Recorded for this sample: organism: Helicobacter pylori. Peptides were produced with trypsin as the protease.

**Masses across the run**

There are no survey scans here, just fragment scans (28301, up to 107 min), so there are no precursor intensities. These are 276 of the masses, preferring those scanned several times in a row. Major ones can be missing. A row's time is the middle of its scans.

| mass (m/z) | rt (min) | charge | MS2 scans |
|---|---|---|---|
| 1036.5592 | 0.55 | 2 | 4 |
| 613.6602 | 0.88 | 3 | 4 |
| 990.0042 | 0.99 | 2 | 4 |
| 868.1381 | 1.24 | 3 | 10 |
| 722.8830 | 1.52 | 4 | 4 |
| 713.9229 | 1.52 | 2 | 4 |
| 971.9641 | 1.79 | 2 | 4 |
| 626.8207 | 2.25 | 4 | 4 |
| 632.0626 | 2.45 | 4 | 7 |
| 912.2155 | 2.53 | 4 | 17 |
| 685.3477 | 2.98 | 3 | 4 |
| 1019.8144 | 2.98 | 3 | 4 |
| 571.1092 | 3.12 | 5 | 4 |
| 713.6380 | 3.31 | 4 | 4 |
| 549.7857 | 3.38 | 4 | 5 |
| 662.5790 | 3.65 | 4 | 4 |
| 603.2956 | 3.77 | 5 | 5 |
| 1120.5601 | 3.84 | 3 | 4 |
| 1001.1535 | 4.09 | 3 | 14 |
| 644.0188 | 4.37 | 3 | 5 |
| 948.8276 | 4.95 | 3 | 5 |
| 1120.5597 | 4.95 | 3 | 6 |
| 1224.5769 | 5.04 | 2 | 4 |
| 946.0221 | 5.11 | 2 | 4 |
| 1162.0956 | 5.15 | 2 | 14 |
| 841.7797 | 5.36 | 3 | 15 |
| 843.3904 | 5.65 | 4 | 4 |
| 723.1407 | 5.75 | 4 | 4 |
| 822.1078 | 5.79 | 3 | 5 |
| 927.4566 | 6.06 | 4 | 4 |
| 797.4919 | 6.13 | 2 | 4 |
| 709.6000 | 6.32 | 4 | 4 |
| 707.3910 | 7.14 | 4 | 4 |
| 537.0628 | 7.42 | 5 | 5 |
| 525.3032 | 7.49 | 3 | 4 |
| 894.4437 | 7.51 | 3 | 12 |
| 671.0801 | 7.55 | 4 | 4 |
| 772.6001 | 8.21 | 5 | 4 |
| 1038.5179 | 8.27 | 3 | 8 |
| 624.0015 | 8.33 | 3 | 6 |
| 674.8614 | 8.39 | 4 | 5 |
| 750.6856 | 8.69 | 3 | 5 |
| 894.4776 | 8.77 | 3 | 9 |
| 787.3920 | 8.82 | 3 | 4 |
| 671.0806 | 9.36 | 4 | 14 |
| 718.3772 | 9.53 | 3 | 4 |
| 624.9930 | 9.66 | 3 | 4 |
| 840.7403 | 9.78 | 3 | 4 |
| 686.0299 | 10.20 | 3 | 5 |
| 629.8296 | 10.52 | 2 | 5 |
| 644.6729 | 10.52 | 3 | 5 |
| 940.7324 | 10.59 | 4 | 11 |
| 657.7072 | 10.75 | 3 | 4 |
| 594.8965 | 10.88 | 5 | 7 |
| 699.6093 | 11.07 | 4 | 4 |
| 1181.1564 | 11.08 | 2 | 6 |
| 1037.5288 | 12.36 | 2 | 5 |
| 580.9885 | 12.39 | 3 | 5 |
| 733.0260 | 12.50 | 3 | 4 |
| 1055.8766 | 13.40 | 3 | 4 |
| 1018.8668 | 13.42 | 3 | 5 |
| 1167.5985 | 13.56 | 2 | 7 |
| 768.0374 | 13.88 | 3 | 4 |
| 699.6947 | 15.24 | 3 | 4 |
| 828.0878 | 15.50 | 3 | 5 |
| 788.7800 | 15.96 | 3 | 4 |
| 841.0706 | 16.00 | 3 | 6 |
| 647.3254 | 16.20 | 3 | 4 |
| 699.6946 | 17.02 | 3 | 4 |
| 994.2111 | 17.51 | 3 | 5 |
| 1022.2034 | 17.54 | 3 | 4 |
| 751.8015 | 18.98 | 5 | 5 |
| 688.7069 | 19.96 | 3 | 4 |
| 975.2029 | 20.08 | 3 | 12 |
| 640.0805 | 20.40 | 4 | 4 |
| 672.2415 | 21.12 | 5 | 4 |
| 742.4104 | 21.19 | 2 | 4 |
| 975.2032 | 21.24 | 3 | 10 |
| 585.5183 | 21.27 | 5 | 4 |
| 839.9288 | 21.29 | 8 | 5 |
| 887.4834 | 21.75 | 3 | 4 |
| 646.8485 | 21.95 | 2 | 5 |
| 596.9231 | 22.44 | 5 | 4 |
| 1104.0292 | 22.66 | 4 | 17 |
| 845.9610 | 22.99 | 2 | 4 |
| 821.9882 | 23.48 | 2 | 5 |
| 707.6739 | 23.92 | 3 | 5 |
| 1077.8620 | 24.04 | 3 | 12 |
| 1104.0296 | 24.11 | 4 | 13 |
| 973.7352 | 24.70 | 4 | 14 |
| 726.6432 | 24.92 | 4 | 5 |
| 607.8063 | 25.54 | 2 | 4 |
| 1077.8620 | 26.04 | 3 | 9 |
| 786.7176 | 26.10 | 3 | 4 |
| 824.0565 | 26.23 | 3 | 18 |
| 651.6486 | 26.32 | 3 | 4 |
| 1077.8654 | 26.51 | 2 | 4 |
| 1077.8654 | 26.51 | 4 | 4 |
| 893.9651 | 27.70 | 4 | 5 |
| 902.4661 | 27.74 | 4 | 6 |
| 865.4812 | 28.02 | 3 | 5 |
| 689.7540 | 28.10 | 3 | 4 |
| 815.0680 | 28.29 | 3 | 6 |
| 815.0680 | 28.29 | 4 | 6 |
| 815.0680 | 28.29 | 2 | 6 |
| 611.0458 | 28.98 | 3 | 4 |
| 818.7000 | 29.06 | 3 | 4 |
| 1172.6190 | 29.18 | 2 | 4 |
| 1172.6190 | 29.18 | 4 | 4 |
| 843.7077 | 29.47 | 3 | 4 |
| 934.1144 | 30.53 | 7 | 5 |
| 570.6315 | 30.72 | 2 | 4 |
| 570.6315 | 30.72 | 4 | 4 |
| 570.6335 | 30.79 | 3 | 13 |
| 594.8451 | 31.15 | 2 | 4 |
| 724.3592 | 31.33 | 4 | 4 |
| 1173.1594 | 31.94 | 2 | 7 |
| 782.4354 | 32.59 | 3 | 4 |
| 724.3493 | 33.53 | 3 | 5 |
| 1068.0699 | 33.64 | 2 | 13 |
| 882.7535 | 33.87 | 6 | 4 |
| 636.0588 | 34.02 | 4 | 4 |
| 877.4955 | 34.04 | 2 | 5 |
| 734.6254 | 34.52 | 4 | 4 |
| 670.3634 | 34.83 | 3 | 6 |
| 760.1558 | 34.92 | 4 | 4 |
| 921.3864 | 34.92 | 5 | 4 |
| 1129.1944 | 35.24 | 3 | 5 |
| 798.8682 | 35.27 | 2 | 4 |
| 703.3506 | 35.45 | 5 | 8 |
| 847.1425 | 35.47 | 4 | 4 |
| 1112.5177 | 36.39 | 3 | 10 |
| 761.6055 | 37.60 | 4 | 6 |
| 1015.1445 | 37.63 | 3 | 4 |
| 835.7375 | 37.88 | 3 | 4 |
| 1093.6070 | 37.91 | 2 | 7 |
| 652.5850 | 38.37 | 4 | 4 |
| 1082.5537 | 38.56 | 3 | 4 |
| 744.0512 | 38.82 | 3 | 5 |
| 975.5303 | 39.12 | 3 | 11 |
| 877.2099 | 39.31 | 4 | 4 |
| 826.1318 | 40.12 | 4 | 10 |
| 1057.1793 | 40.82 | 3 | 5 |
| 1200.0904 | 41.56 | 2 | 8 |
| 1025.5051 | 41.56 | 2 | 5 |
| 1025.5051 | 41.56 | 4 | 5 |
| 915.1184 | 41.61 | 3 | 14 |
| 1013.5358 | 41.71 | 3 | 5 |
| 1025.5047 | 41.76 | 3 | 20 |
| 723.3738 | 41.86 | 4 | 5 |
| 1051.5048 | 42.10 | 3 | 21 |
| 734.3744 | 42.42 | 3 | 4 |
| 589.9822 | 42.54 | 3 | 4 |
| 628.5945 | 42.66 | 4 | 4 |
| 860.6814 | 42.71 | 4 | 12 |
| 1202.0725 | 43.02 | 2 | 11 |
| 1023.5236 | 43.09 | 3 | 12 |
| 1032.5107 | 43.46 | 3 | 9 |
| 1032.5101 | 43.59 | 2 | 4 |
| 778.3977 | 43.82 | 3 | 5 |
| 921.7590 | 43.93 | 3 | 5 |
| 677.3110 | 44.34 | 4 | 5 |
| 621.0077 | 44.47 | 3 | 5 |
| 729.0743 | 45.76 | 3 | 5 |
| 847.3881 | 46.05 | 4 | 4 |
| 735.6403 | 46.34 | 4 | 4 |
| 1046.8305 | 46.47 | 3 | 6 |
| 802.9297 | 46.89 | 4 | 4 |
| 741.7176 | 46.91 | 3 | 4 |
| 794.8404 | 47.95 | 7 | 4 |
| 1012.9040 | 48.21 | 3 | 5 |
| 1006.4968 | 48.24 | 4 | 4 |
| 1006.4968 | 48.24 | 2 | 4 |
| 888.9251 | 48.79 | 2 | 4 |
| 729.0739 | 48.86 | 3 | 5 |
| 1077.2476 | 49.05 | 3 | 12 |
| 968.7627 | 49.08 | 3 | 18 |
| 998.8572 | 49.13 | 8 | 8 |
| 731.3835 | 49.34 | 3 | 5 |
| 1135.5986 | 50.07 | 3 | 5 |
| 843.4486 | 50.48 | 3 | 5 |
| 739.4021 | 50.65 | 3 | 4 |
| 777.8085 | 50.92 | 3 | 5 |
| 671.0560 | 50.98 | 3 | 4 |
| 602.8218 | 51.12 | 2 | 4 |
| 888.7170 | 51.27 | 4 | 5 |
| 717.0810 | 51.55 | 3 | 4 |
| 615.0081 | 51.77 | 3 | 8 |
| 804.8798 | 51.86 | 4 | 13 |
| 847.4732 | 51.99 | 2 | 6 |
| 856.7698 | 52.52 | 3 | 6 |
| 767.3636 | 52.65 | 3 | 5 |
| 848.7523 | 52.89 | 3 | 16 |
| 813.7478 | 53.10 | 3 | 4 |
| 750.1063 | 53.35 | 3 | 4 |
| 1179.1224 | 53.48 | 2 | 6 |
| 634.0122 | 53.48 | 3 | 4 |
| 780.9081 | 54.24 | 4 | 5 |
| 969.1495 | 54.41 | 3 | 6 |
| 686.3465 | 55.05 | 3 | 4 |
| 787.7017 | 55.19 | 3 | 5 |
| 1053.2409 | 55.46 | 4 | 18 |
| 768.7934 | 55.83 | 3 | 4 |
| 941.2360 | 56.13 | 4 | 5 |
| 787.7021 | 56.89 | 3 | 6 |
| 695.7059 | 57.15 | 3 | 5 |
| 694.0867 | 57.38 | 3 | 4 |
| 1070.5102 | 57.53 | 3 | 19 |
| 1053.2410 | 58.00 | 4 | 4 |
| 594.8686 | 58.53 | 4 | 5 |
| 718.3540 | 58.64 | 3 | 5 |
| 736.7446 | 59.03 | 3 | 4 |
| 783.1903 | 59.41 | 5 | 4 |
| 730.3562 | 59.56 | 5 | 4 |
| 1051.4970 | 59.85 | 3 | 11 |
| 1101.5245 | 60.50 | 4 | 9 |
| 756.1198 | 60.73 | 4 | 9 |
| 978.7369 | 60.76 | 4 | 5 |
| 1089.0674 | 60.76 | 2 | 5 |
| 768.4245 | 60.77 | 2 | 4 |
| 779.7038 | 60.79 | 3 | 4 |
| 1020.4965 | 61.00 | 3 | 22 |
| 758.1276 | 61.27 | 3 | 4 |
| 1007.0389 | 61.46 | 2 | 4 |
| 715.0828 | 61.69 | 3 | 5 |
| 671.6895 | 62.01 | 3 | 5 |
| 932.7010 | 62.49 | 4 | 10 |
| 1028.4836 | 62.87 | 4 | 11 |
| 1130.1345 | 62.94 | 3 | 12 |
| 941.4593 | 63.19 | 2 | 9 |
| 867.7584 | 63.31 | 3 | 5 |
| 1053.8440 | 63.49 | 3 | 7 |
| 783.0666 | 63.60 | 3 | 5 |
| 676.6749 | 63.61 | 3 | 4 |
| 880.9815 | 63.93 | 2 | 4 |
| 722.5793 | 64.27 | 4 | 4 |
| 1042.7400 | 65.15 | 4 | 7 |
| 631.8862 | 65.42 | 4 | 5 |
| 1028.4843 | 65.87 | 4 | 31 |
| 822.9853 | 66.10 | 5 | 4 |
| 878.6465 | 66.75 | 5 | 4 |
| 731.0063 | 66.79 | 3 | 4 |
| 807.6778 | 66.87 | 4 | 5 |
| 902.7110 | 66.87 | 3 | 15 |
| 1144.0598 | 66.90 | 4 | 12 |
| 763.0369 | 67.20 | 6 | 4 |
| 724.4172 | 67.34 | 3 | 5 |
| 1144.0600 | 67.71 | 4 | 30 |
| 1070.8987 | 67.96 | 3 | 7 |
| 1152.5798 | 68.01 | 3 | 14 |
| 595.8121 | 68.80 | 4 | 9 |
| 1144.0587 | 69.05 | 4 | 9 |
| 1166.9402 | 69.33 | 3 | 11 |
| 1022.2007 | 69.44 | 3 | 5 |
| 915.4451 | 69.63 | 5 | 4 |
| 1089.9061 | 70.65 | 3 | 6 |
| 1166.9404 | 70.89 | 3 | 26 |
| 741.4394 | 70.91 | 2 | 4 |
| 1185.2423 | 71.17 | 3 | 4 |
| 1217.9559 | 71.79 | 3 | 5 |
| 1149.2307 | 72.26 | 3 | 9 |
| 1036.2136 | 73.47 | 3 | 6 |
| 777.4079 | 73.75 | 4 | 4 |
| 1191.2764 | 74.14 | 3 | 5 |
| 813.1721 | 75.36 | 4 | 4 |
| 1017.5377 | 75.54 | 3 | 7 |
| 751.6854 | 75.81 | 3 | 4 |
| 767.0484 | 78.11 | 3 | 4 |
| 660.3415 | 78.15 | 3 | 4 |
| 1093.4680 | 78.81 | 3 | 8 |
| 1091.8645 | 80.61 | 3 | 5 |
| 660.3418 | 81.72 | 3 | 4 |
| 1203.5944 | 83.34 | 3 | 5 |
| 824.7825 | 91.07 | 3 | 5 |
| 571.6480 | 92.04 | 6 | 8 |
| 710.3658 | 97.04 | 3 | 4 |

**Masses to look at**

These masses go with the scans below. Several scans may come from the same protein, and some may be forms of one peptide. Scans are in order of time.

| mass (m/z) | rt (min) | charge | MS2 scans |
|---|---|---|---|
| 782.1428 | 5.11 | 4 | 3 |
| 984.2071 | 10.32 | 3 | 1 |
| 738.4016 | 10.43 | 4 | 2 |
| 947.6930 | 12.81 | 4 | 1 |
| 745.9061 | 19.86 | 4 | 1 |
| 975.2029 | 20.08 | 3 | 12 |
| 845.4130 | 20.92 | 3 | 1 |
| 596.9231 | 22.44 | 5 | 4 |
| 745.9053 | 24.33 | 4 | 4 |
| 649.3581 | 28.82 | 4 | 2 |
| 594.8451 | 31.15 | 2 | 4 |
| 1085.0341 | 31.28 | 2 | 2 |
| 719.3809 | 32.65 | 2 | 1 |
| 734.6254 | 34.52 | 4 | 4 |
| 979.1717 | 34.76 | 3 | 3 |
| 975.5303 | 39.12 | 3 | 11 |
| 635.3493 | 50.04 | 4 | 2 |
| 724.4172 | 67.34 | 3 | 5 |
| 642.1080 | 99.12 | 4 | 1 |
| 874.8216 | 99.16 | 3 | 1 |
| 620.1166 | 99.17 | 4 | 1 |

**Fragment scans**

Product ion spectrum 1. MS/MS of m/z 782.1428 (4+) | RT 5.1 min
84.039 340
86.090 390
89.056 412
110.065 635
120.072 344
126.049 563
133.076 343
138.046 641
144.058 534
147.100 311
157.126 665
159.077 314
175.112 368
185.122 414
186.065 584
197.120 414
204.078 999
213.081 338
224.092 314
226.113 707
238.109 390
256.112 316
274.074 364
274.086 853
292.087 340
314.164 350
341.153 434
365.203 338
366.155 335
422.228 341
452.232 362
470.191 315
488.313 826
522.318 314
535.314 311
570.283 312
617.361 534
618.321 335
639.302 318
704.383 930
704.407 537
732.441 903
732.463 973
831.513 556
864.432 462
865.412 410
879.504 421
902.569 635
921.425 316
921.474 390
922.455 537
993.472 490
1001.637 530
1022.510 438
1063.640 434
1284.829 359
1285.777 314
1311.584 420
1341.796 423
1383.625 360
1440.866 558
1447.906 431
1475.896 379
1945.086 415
Peak annotations:
* 488.31 = y4
* 617.36 = y5
* 704.38 = y6
* 864.43 = y7
* 921.47 = y8
* 1022.51 = y9
* 1311.58 = y11
* 1063.64 = b10
* 1475.90 = b13
* 452.23 = y8-H2O^2+
Ranked matches:
- ALEVANRLPVIWLHMAEC(cam)TGC(cam)SESLLR (probable, 90%)

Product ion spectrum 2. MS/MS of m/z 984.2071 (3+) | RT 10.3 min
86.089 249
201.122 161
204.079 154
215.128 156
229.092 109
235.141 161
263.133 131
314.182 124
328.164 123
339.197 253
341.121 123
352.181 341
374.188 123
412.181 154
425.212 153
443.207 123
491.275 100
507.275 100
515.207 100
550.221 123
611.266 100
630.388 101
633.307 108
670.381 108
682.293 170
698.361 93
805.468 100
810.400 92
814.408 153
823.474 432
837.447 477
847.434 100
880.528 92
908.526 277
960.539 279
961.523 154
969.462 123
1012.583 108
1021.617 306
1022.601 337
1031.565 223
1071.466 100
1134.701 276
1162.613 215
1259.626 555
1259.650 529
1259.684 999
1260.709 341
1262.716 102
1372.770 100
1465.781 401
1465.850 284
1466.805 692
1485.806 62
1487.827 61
Peak annotations:
* 823.47 = y7
* 960.54 = y8
* 1031.57 = y9
* 1162.61 = y10
* 1259.65 = y11
* 1372.77 = y12
* 1485.81 = y13
* 443.21 = b4
* 908.53 = b8
* 1021.62 = b9
* 1134.70 = b10
* 1465.78 = b13
* 805.47 = y7-H2O
* 507.28 = y9-H2O^2+
* 425.21 = b4-H2O
* 880.53 = a8
* 611.27 = int. PMAHSS
Ranked matches:
- ALEEVRPILIESDLLPMAHSSILFTR (probable, 90%)

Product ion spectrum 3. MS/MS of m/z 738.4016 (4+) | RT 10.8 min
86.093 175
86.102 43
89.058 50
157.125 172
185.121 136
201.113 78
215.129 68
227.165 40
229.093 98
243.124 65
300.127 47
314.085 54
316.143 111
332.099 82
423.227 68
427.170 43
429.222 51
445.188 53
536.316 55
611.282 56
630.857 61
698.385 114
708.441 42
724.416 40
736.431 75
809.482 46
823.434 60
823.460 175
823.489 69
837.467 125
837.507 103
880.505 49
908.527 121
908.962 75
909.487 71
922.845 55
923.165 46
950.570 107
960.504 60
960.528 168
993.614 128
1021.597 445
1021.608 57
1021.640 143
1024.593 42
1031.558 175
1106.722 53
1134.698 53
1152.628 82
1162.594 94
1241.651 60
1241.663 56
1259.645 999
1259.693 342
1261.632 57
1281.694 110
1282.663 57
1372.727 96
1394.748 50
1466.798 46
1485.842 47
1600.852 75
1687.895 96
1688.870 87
Same neutral mass as scan 2, at another charge and at about the same time. Shared peaks include that scan's b8, b9, b10, y7, y8, y9, y10 and y11.
Peak annotations:
* 423.23 = y3
* 536.32 = y4
* 736.43 = y6
* 823.46 = y7
* 960.53 = y8
* 1031.56 = y9
* 1162.59 = y10
* 1259.65 = y11
* 1372.73 = y12
* 1485.84 = y13
* 1600.85 = y14
* 1687.90 = y15
* 908.96 = y16^2+
* 922.85 = y24^3+
* 698.39 = b6
* 908.53 = b8
* 1021.61 = b9
* 1134.70 = b10
* 1241.65 = y11-H2O
* 837.47 = b15-H2O^2+
Ranked matches:
- ALEEVRPILIESDLLPMAHSSILFTR (confident, 99%)

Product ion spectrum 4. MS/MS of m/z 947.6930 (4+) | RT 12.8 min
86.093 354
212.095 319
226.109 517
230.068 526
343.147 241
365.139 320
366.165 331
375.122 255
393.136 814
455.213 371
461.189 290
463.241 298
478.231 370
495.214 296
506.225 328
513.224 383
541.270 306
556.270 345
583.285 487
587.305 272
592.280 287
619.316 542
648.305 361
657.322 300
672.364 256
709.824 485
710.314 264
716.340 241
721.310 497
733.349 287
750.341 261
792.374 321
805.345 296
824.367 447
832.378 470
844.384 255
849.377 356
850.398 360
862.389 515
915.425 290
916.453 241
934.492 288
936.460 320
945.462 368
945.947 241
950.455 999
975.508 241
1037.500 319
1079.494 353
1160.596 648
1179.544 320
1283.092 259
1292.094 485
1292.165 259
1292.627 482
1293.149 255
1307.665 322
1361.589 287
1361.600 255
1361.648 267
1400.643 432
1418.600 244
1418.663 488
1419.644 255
Peak annotations:
* 463.24 = y3
* 592.28 = y4
* 792.37 = y6
* 849.38 = y7
* 950.46 = y8
* 1079.49 = y9
* 1361.60 = y12
* 709.82 = y13^2+
* 824.37 = y15^2+
* 1179.54 = y21^2+
* 1292.09 = y23^2+
* 393.14 = b3
* 506.23 = b4
* 619.32 = b5
* 750.34 = b6
* 1400.64 = y13-H2O
* 945.46 = y17-H2O^2+
* 945.95 = y17-NH3^2+
* 1283.09 = y23-H2O^2+
* 832.38 = b7-NH3
* 365.14 = a3
* 478.23 = a4
Ranked matches:
- N(deam)NYILMVEGGIPQGTEYFLTQGPNAETGAEEC(cam)RK (possible, 50%)
- NN(deam)YILMVEGGIPQGTEYFLTQGPNAETGAEEC(cam)RK (possible, 40%)
The doubt is over which residue is modified.

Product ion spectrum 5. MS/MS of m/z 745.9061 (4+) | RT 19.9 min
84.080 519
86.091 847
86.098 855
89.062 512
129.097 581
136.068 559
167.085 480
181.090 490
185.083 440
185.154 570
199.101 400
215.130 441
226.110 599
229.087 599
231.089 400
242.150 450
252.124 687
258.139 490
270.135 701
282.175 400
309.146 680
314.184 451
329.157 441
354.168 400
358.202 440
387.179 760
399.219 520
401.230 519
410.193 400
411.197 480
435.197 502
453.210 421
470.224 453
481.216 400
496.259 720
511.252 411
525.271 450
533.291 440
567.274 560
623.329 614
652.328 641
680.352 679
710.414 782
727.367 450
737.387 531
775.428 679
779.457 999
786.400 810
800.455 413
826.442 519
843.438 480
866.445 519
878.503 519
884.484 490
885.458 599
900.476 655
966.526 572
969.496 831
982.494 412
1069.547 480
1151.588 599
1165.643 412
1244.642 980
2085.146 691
Peak annotations:
* 533.29 = y4
* 775.43 = y6
* 969.50 = y7
* 786.40 = y13^2+
* 2085.15 = y18
* 710.41 = b7
* 1151.59 = y9-H2O
* 727.37 = y12-NH3^2+
* 878.50 = b9-H2O
* 966.53 = b10-NH3
* 1165.64 = b12-H2O
* 84.08 = imm(K-NH3)
* 86.10 = imm(L/I)
Ranked matches:
- IALQNAVSVSSLLLTTEATVH(cam)EIKEEK (unlikely, 30%)

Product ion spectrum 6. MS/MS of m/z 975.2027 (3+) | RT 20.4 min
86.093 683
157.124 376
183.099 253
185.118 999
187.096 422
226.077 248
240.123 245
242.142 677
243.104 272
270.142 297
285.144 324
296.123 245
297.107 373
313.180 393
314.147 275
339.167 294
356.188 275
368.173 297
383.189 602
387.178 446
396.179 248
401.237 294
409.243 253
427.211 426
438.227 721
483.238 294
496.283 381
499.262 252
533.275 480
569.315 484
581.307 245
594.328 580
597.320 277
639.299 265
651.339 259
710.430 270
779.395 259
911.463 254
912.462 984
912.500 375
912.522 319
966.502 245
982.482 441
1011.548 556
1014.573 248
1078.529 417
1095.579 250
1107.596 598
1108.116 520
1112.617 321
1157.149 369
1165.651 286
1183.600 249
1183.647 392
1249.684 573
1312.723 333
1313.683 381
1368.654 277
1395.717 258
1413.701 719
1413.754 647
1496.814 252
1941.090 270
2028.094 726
Peak annotations:
* 912.46 = y7
* 1011.55 = y8
* 1413.70 = y12
* 1941.09 = y17
* 2028.09 = y18
* 1107.60 = y20^2+
* 1157.15 = y21^2+
* 1249.68 = y23^2+
* 1313.68 = y24^2+
* 710.43 = b7
* 1183.65 = b12
* 1095.58 = y9-NH3
* 1395.72 = y12-H2O
* 409.24 = b4-NH3
* 594.33 = b6-NH3
* 1165.65 = b12-H2O
* 314.15 = int. QNA
* 401.24 = int. SSLL
Ranked matches:
- IALQNAVSVSSLLLTTEATVHEIKEEK (probable, 90%)

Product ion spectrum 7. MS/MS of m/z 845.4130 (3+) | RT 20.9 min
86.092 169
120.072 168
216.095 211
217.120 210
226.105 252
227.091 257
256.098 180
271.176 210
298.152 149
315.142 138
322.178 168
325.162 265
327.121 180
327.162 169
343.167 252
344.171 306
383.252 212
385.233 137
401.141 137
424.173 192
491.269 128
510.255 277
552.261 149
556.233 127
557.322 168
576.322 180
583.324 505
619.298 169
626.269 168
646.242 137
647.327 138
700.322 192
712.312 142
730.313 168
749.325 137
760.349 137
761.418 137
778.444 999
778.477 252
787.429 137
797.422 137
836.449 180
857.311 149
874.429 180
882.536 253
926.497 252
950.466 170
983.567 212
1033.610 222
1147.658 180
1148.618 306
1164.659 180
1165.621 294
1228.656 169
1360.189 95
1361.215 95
Peak annotations: none
Ranked matches: no peptide assigned

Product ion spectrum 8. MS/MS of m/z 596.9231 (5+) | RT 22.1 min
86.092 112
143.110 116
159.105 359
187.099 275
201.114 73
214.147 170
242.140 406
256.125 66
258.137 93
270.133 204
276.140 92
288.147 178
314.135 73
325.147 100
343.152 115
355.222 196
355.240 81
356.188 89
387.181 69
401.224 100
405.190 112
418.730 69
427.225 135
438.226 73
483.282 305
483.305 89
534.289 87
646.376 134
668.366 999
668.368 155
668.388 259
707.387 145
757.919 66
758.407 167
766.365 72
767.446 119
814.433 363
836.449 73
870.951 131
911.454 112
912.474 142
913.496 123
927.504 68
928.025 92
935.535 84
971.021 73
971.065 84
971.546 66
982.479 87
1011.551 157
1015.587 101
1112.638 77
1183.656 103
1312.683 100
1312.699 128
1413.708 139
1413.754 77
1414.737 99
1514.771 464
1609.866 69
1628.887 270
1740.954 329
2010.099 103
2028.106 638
Relative to scan 6, the neutral mass is about 56.99 Da heavier. Shared peaks include scan 6's y7, y8, y12 and y18.
Peak annotations:
* 405.19 = y3
* 646.38 = y5
* 912.47 = y7
* 1011.55 = y8
* 1312.68 = y11
* 438.23 = y11^3+
* 1413.71 = y12
* 1514.77 = y13
* 814.43 = y14^2+
* 1740.95 = y15
* 927.50 = y16^2+
* 971.02 = y17^2+
* 2028.11 = y18
* 355.24 = b3
* 668.37 = b6
* 767.45 = b7
* 387.18 = y3-H2O
* 758.41 = y6-NH3
* 1609.87 = y14-H2O
* 2010.10 = y18-H2O
* 1183.66 = y22-H2O^2+
* 836.45 = b8-H2O
* 935.54 = b9-H2O
Ranked matches:
- (cam)-IALQNAVSVSSLLLTTEATVHEIKEEK (likely, 65%)

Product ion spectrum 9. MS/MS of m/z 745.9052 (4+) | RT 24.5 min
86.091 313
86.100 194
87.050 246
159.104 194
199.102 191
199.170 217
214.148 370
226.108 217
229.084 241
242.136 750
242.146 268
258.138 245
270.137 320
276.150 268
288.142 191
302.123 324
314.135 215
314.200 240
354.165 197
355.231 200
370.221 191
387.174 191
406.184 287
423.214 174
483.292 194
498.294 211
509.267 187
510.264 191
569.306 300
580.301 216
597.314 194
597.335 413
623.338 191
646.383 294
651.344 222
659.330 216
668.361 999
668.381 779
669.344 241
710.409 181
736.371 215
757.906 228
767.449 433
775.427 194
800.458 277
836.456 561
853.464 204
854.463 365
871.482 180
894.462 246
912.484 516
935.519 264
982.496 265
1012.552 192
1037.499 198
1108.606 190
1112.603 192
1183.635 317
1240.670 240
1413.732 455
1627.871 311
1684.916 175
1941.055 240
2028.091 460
Relative to scan 6, this peptide measures about 57.01 Da heavier. Shared peaks include that scan's y17 and y18. Shifted by that mass: that scan's b7 to 767.45, b12 to 1240.67.
Peak annotations:
* 276.15 = y2
* 646.38 = y5
* 775.43 = y6
* 912.48 = y7
* 1112.60 = y9
* 1183.64 = y10
* 1413.73 = y12
* 1627.87 = y14
* 1941.06 = y17
* 2028.09 = y18
* 242.15 = b2
* 355.23 = b3
* 483.29 = b4
* 597.34 = b5
* 668.38 = b6
* 767.45 = b7
* 854.46 = b8
* 1240.67 = b12
* 894.46 = y7-H2O
* 580.30 = b5-NH3
* 651.34 = b6-NH3
* 836.46 = b8-H2O
* 935.52 = b9-H2O
Ranked matches:
- (cam)-IALQNAVSVSSLLLTTEATVHEIKEEK (likely, 75%)

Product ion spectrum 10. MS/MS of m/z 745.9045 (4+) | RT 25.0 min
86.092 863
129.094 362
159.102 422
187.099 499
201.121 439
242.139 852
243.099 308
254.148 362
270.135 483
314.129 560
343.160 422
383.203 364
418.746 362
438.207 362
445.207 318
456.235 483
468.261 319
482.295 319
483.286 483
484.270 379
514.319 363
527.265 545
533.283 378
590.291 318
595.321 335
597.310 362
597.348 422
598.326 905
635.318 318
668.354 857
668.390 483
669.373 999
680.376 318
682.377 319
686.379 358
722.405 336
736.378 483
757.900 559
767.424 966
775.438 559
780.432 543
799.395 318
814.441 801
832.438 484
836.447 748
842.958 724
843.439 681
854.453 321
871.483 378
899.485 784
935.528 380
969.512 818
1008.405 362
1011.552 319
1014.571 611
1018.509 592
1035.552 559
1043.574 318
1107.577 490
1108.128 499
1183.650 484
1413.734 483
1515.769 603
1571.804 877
Peak annotations: none
Ranked matches: none found

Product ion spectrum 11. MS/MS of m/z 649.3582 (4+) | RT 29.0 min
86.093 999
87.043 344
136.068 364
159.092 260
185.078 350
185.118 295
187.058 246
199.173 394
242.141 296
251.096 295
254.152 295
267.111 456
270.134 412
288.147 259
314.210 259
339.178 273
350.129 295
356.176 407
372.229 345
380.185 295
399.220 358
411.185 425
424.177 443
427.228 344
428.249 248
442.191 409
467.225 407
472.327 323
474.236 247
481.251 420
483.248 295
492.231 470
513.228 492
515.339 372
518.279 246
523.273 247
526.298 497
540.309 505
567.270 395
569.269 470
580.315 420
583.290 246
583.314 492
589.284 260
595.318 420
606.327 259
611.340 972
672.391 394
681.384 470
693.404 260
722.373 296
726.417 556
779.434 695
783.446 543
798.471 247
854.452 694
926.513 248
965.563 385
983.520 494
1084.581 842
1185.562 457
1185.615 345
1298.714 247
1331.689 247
Peak annotations:
* 583.31 = y4
* 783.45 = y6
* 983.52 = y8
* 1084.58 = y9
* 1185.62 = y10
* 1298.71 = y11
* 540.31 = b5
* 611.34 = b6
* 483.25 = y8-H2O^2+
* 693.40 = b7-NH3
* 779.43 = b8-H2O
* 314.21 = int. SLL
* 427.23 = int. ALQN
Ranked matches:
- IALQNAVSVSSLLLTTEATVH(cam)EIK (unlikely, 15%)
- IALQNAVSVSSLLLTTE(cam)ATVHEIK (unlikely, 10%)
- IALQNAVSVSSLLLTTEATVHE(cam)IK (unlikely, 5%)
- IALQNAVSVSSLLLTTEATVHEIK(cam) (unlikely, 5%)
The doubt is over which residue is modified.

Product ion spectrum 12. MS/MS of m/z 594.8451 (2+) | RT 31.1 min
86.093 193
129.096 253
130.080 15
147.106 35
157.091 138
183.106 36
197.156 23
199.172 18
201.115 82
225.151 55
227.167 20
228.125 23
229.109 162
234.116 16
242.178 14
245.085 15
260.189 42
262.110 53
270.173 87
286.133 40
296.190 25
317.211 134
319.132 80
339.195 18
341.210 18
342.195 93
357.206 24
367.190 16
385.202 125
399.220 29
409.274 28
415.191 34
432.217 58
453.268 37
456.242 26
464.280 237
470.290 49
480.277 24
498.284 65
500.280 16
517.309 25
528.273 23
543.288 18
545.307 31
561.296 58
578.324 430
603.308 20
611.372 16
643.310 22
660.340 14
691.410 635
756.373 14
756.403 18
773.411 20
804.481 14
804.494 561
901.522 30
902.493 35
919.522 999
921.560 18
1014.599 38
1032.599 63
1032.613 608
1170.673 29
Peak annotations:
* 317.21 = y3
* 464.28 = y4
* 578.32 = y5
* 691.41 = y6
* 804.49 = y7
* 919.52 = y8
* 1032.61 = y9
* 385.20 = b4
* 498.28 = b5
* 611.37 = b6
* 561.30 = y5-NH3
* 901.52 = y8-H2O
* 902.49 = y8-NH3
* 1014.60 = y9-H2O
* 367.19 = b4-H2O
* 480.28 = b5-H2O
* 456.24 = int. DLLN
* 86.09 = imm(L/I)
Ranked matches:
- GVLDLLNFGLK (confident, 99%)

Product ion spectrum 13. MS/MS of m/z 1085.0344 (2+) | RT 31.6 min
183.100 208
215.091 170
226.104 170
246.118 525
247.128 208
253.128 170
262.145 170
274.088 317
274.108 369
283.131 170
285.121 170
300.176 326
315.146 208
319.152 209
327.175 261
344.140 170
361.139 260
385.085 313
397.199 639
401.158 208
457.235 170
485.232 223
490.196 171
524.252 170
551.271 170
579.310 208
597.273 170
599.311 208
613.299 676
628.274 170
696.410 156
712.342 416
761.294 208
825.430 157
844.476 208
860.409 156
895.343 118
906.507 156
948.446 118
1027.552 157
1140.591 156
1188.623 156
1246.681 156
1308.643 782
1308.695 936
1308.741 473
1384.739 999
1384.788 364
Peak annotations:
* 613.30 = y5
* 1140.59 = y10
* 1308.70 = y12
* 490.20 = b4
* 628.27 = b6-H2O
Ranked matches:
- C(cam)LSEGVDVPALDSIVFFDGK picked at isotope +1 (unlikely, 35%)
- C(cam)LSEGVDVPALDSVIFFDGK picked at isotope +1 (unlikely, 20%)
The evidence is split between these peptides.

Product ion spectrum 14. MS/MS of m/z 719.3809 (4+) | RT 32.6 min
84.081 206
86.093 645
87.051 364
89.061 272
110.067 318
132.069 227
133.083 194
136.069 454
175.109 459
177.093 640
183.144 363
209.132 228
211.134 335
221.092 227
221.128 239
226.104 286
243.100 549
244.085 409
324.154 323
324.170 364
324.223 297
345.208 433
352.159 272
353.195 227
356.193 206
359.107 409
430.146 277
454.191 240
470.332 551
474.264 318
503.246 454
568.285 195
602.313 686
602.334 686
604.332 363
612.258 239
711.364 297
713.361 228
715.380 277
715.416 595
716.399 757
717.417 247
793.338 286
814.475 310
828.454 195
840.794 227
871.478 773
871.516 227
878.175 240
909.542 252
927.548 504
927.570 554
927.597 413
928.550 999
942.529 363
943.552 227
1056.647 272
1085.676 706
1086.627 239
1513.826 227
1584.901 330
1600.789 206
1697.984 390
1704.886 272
Peak annotations:
* 604.33 = y5
* 717.42 = y6
* 927.57 = y8
* 1513.83 = y13
* 1584.90 = y14
* 1697.98 = y15
* 356.19 = b3
* 909.54 = y8-H2O
* 454.19 = b4-NH3
* 84.08 = imm(K-NH3)
Ranked matches:
- NQIDDLEHVLLASFSHKPIITLSQR (probable, 90%)

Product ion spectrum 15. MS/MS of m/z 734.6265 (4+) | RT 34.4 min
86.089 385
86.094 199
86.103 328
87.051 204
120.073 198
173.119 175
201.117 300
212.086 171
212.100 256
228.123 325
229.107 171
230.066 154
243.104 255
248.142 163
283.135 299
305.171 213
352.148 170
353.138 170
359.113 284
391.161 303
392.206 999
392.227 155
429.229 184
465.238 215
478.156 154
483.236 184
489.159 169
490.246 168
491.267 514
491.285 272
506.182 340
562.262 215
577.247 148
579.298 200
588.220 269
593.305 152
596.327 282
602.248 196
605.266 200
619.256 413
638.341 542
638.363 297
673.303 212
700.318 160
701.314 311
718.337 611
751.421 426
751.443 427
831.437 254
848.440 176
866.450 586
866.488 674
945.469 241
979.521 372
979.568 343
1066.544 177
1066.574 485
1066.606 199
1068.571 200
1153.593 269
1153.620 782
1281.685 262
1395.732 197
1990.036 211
Peak annotations:
* 491.29 = y5
* 638.34 = y6
* 751.44 = y7
* 866.45 = y8
* 979.57 = y9
* 1066.57 = y10
* 1153.62 = y11
* 1281.69 = y12
* 1395.73 = y13
* 605.27 = b5
* 718.34 = b6
* 831.44 = b7
* 945.47 = b8
* 848.44 = y8-H2O
* 588.22 = b5-NH3
* 700.32 = b6-H2O
* 701.31 = b6-NH3
* 391.16 = int. NEF
* 86.09 = imm(L/I)
Ranked matches:
- VDNEFIINPNASLLNQSSLDLFVSGTK (probable, 90%)

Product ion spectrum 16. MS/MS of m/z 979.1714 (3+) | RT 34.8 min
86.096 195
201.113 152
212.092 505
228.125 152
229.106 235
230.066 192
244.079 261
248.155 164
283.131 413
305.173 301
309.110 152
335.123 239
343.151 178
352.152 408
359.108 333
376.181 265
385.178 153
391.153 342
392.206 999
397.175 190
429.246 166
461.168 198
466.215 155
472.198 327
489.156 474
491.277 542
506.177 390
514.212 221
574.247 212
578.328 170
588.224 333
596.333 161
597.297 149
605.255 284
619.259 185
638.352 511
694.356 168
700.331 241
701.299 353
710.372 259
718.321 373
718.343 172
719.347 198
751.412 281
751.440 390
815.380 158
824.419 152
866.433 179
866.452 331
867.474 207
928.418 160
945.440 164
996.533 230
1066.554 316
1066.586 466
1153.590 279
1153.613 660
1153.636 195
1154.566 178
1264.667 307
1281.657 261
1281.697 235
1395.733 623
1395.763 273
Same neutral mass as scan 15, at another charge and at about the same time. The peaks in common include scan 15's y5, y6, y7, y8, y10, y11, y12 and y13.
Peak annotations:
* 491.28 = y5
* 638.35 = y6
* 751.44 = y7
* 866.45 = y8
* 1066.59 = y10
* 1153.61 = y11
* 1281.66 = y12
* 1395.73 = y13
* 605.26 = b5
* 718.34 = b6
* 588.22 = b5-NH3
* 700.33 = b6-H2O
* 86.10 = imm(L/I)
Ranked matches:
- VDNEFIINPNASLLNQSSLDLFVSGTK (probable, 90%)

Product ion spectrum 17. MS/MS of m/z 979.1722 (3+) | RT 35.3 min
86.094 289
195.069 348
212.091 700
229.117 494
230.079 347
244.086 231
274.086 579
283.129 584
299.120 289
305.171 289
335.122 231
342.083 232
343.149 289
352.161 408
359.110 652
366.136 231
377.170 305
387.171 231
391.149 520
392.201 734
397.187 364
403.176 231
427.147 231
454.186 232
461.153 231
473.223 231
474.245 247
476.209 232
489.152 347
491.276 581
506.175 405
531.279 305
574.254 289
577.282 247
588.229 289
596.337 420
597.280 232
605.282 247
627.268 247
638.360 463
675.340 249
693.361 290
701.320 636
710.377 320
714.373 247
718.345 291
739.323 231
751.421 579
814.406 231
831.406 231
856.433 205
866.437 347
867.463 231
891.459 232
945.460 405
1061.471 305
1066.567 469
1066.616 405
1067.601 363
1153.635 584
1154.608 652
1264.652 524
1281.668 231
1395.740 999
Same precursor as scan 16. Shared peaks include that scan's b6, y5, y6, y10 and y12.
Peak annotations:
* 491.28 = y5
* 638.36 = y6
* 751.42 = y7
* 1066.57 = y10
* 1281.67 = y12
* 718.35 = b6
* 831.41 = b7
* 945.46 = b8
* 474.25 = y5-NH3
* 1264.65 = y12-NH3
* 588.23 = b5-NH3
* 701.32 = b6-NH3
* 814.41 = b7-NH3
* 403.18 = int. SSLD
* 596.34 = int. PNASLL
* 86.09 = imm(L/I)
Ranked matches:
- VDNEFIINPNASLLNQSSLDLFVSGTK (probable, 90%)

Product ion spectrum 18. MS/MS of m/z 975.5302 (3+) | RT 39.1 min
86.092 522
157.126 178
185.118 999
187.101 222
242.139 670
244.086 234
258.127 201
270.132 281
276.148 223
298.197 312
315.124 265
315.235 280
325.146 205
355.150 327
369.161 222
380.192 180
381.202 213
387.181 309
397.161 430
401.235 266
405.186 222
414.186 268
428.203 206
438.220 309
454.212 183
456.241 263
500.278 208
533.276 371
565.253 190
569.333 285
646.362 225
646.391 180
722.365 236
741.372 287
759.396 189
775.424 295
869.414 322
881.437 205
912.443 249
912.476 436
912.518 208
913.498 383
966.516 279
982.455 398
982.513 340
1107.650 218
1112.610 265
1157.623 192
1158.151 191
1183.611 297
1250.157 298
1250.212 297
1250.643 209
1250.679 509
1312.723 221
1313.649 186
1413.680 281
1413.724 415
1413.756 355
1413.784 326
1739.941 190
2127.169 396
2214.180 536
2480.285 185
Compared with scan 6, this peptide measures about 0.98 Da heavier. Shared peaks include that scan's y7 and y12. Moved by the same mass, divided by the ion's charge: that scan's y23^2+ to 1250.16.
Peak annotations:
* 775.42 = y6
* 912.48 = y7
* 1112.61 = y9
* 1183.61 = y10
* 1413.72 = y12
* 2127.17 = y19
* 2214.18 = y20
* 1250.16 = y23^2+
* 387.18 = y3-H2O
* 966.52 = b10-H2O
Ranked matches:
- IALQN(deam)AVSVSSLLLTTEATVHEIKEEK (possible, 50%)
- IALQNAVSVSSLLLTTEATVHEIKEEK picked at isotope +1 (unlikely, 10%)
Either deamidation, or the instrument picked a heavier isotope.

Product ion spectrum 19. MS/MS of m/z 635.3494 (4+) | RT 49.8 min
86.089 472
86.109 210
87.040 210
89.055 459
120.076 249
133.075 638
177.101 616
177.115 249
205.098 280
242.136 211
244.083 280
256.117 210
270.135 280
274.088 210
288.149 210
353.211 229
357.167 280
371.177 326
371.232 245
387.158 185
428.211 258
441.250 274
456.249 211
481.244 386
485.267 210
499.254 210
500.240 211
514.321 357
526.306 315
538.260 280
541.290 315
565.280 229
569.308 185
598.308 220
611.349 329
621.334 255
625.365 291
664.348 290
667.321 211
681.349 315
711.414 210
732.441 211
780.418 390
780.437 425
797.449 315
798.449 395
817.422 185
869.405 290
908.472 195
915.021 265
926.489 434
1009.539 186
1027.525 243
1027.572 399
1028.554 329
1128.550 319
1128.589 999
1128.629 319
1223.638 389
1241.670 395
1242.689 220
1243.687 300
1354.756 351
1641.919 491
Peak annotations:
* 526.31 = y4
* 625.37 = y5
* 797.45 = y7
* 926.49 = y8
* 1027.53 = y9
* 1128.59 = y10
* 1241.67 = y11
* 621.33 = y11^2+
* 1354.76 = y12
* 1641.92 = y15
* 541.29 = b5
* 711.41 = b7
* 798.45 = b8
* 371.23 = y3-H2O
* 908.47 = y8-H2O
* 1009.54 = y9-H2O
* 780.42 = b8-H2O
* 428.21 = int. ALQN(deam)
Ranked matches:
- IALQN(deam)AVSVSSLLLTTEATVHEIK (possible, 55%)
- IALQNAVSVSSLLLTTEATVHEIK picked at isotope +1 (unlikely, 30%)
- IALQ(deam)NAVSVSSLLLTTEATVHEIK (unlikely, 10%)

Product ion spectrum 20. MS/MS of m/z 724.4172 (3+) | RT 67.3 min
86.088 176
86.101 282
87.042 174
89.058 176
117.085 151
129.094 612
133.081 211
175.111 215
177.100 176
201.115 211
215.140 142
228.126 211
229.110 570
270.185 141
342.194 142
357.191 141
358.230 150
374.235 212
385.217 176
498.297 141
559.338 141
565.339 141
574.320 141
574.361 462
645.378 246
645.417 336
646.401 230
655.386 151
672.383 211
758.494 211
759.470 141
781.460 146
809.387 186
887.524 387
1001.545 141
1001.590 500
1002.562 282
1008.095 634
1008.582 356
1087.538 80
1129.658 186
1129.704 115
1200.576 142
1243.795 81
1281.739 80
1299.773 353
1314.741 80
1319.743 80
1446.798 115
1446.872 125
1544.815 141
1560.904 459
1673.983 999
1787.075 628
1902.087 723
Against scan 12, this peptide measures about 982.55 Da heavier. Moved by the same mass: that scan's y3 to 1299.77 (y12 here), y5 to 1560.90 (y14 here), y6 to 1673.98 (y15 here), y7 to 1787.08 (y16 here), y8 to 1902.09 (y17 here).
Peak annotations:
* 574.36 = y5
* 645.42 = y6
* 758.49 = y7
* 887.52 = y8
* 1001.59 = y9
* 1129.66 = y10
* 565.34 = y10^2+
* 1299.77 = y12
* 1446.87 = y13
* 1560.90 = y14
* 1673.98 = y15
* 1787.08 = y16
* 1902.09 = y17
* 1008.10 = y18^2+
* 270.19 = b3
* 385.22 = b4
* 498.30 = b5
* 1281.74 = y12-H2O
Ranked matches:
- GVLDLLNFGLKNELASLAKR (confident, 99%)

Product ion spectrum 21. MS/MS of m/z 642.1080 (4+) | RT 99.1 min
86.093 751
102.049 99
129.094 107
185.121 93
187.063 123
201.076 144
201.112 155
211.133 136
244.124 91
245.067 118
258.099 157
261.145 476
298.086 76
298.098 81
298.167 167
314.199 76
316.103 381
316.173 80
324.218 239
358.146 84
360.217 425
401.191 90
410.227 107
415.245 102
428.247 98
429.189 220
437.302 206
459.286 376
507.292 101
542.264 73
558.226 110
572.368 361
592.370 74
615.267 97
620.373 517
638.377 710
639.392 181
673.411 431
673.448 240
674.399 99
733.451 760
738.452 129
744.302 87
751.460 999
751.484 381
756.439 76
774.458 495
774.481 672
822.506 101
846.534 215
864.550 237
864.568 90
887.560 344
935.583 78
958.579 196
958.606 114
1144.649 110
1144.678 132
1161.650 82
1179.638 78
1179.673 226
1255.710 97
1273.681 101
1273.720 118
Peak annotations:
* 360.22 = y3
* 459.29 = y4
* 572.37 = y5
* 673.41 = y6
* 774.48 = y7
* 887.56 = y8
* 958.61 = y9
* 1144.65 = y11
* 1273.68 = y12
* 638.38 = b6
* 751.46 = b7
* 864.55 = b8
* 935.58 = b9
* 1179.67 = b11
* 244.12 = y2-NH3
* 756.44 = y7-H2O
* 1255.71 = y12-H2O
* 507.29 = b5-H2O
* 620.37 = b6-H2O
* 733.45 = b7-H2O
* 846.53 = b8-H2O
* 1161.65 = b11-H2O
* 429.19 = int. IAED
* 86.09 = imm(L/I)
Ranked matches:
- EGKPLLIIAEDIEGEALTTLVVNK (confident, 99%)

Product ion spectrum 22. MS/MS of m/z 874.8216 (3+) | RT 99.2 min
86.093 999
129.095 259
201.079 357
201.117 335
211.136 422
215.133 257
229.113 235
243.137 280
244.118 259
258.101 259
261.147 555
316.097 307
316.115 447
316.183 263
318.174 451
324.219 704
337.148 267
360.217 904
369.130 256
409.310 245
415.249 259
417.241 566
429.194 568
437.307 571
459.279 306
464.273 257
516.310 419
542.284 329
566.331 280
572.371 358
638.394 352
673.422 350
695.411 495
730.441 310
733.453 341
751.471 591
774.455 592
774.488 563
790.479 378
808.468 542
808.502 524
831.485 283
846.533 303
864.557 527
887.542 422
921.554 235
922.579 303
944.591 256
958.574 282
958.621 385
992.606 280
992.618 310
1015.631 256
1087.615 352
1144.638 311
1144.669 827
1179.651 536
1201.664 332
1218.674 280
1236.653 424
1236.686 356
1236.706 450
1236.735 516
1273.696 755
Peak annotations: none
Ranked matches: no peptide assigned

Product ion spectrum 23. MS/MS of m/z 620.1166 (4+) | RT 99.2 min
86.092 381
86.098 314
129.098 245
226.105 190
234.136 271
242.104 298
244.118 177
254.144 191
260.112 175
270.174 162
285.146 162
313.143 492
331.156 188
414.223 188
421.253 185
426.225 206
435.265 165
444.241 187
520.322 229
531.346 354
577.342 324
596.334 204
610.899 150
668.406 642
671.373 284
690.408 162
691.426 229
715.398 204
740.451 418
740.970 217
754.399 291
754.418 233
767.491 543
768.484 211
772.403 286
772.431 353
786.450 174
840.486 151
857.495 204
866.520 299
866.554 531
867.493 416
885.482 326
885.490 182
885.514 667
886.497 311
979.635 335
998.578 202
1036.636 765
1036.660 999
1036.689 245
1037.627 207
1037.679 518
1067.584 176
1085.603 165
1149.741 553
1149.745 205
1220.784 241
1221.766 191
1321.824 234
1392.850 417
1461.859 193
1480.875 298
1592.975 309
Peak annotations:
* 767.49 = y7
* 866.55 = y8
* 979.64 = y9
* 1036.66 = y10
* 1149.74 = y11
* 1220.78 = y12
* 610.90 = y12^2+
* 1321.82 = y13
* 1392.85 = y14
* 740.45 = y15^2+
* 1592.98 = y16
* 671.37 = b7
* 772.43 = b8
* 885.51 = b9
* 998.58 = b10
* 1085.60 = b11
* 1461.86 = y15-H2O
* 754.42 = b8-H2O
* 867.49 = b9-H2O
* 86.10 = imm(L/I)
Ranked matches:
- VADKVGTTLLSATAIGIVAHVLLSK (confident, 99%)

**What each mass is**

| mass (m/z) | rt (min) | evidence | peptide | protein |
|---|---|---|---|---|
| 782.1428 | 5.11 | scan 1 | ALEVANRLPVIWLHMAEC(cam)TGC(cam)SESLLR | Ni/Fe hydrogenase (A0A1Q9J9Y9) |
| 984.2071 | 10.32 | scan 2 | ALEEVRPILIESDLLPMAHSSILFTR | pnp |
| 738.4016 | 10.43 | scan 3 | ALEEVRPILIESDLLPMAHSSILFTR | pnp |
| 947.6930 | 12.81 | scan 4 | N(deam)NYILMVEGGIPQGTEYFLTQGPNAETGAEEC(cam)RK (site uncertain) | Ni/Fe hydrogenase (A0A1Q9J9Y9) |
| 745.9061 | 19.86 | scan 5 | IALQNAVSVSSLLLTTEATVH(cam)EIKEEK (only a guess) | groEL, if the peptide is right |
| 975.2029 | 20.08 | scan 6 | IALQNAVSVSSLLLTTEATVHEIKEEK | groEL |
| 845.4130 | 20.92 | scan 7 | unknown | - |
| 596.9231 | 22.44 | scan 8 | (cam)-IALQNAVSVSSLLLTTEATVHEIKEEK (uncertain) | groEL, if the peptide is right |
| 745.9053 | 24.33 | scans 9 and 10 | (cam)-IALQNAVSVSSLLLTTEATVHEIKEEK (uncertain) | groEL, if the peptide is right |
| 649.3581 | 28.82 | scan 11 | IALQNAVSVSSLLLTTEATVH(cam)EIK (only a guess) | groEL, if the peptide is right |
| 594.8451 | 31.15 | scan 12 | GVLDLLNFGLK | Polyisoprenoid-binding protein (A0A0L0QDQ7) |
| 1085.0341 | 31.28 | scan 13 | C(cam)LSEGVDVPALDSIVFFDGK picked at isotope +1 (only a guess) | - |
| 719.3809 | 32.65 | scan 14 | NQIDDLEHVLLASFSHKPIITLSQR | bioA |
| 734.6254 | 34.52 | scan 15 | VDNEFIINPNASLLNQSSLDLFVSGTK | a variant or close relative of pnp |
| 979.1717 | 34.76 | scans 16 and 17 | VDNEFIINPNASLLNQSSLDLFVSGTK | a variant or close relative of pnp |
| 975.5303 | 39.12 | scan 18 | IALQN(deam)AVSVSSLLLTTEATVHEIKEEK (uncertain) | groEL, if the peptide is right |
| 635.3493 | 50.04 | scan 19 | IALQN(deam)AVSVSSLLLTTEATVHEIK (modification uncertain) | groEL |
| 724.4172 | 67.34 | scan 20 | GVLDLLNFGLKNELASLAKR | Polyisoprenoid-binding protein (A0A0L0QDQ7) |
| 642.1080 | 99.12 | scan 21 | EGKPLLIIAEDIEGEALTTLVVNK | groEL |
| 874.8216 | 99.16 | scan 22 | unknown | - |
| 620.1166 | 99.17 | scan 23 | VADKVGTTLLSATAIGIVAHVLLSK | a variant or close relative of Ni/Fe hydrogenase (A0A1Q9J9Y9) |

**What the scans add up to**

- Scans 1, 4 and 23: 3 peptides of Ni/Fe hydrogenase (BIZ48_03020, A0A1Q9J9Y9) or of its close relatives.
- Scans 2, 3, 15, 16 and 17: 2 peptides of Polyribonucleotide nucleotidyltransferase (pnp, A0ABD6QX23) or of its close relatives.
- Scans 6, 19 and 21: 3 peptides of Chaperonin GroEL (groEL, P42383). These scans cover residues 242-265 and 499-525 of its 546 residues. Scans 5, 8, 9, 11 and 18 may belong here too.
- Scans 12 and 20: 2 peptides of Polyisoprenoid-binding protein (F7218_01010, A0A0L0QDQ7). These scans cover residues 142-161 of its 184 residues.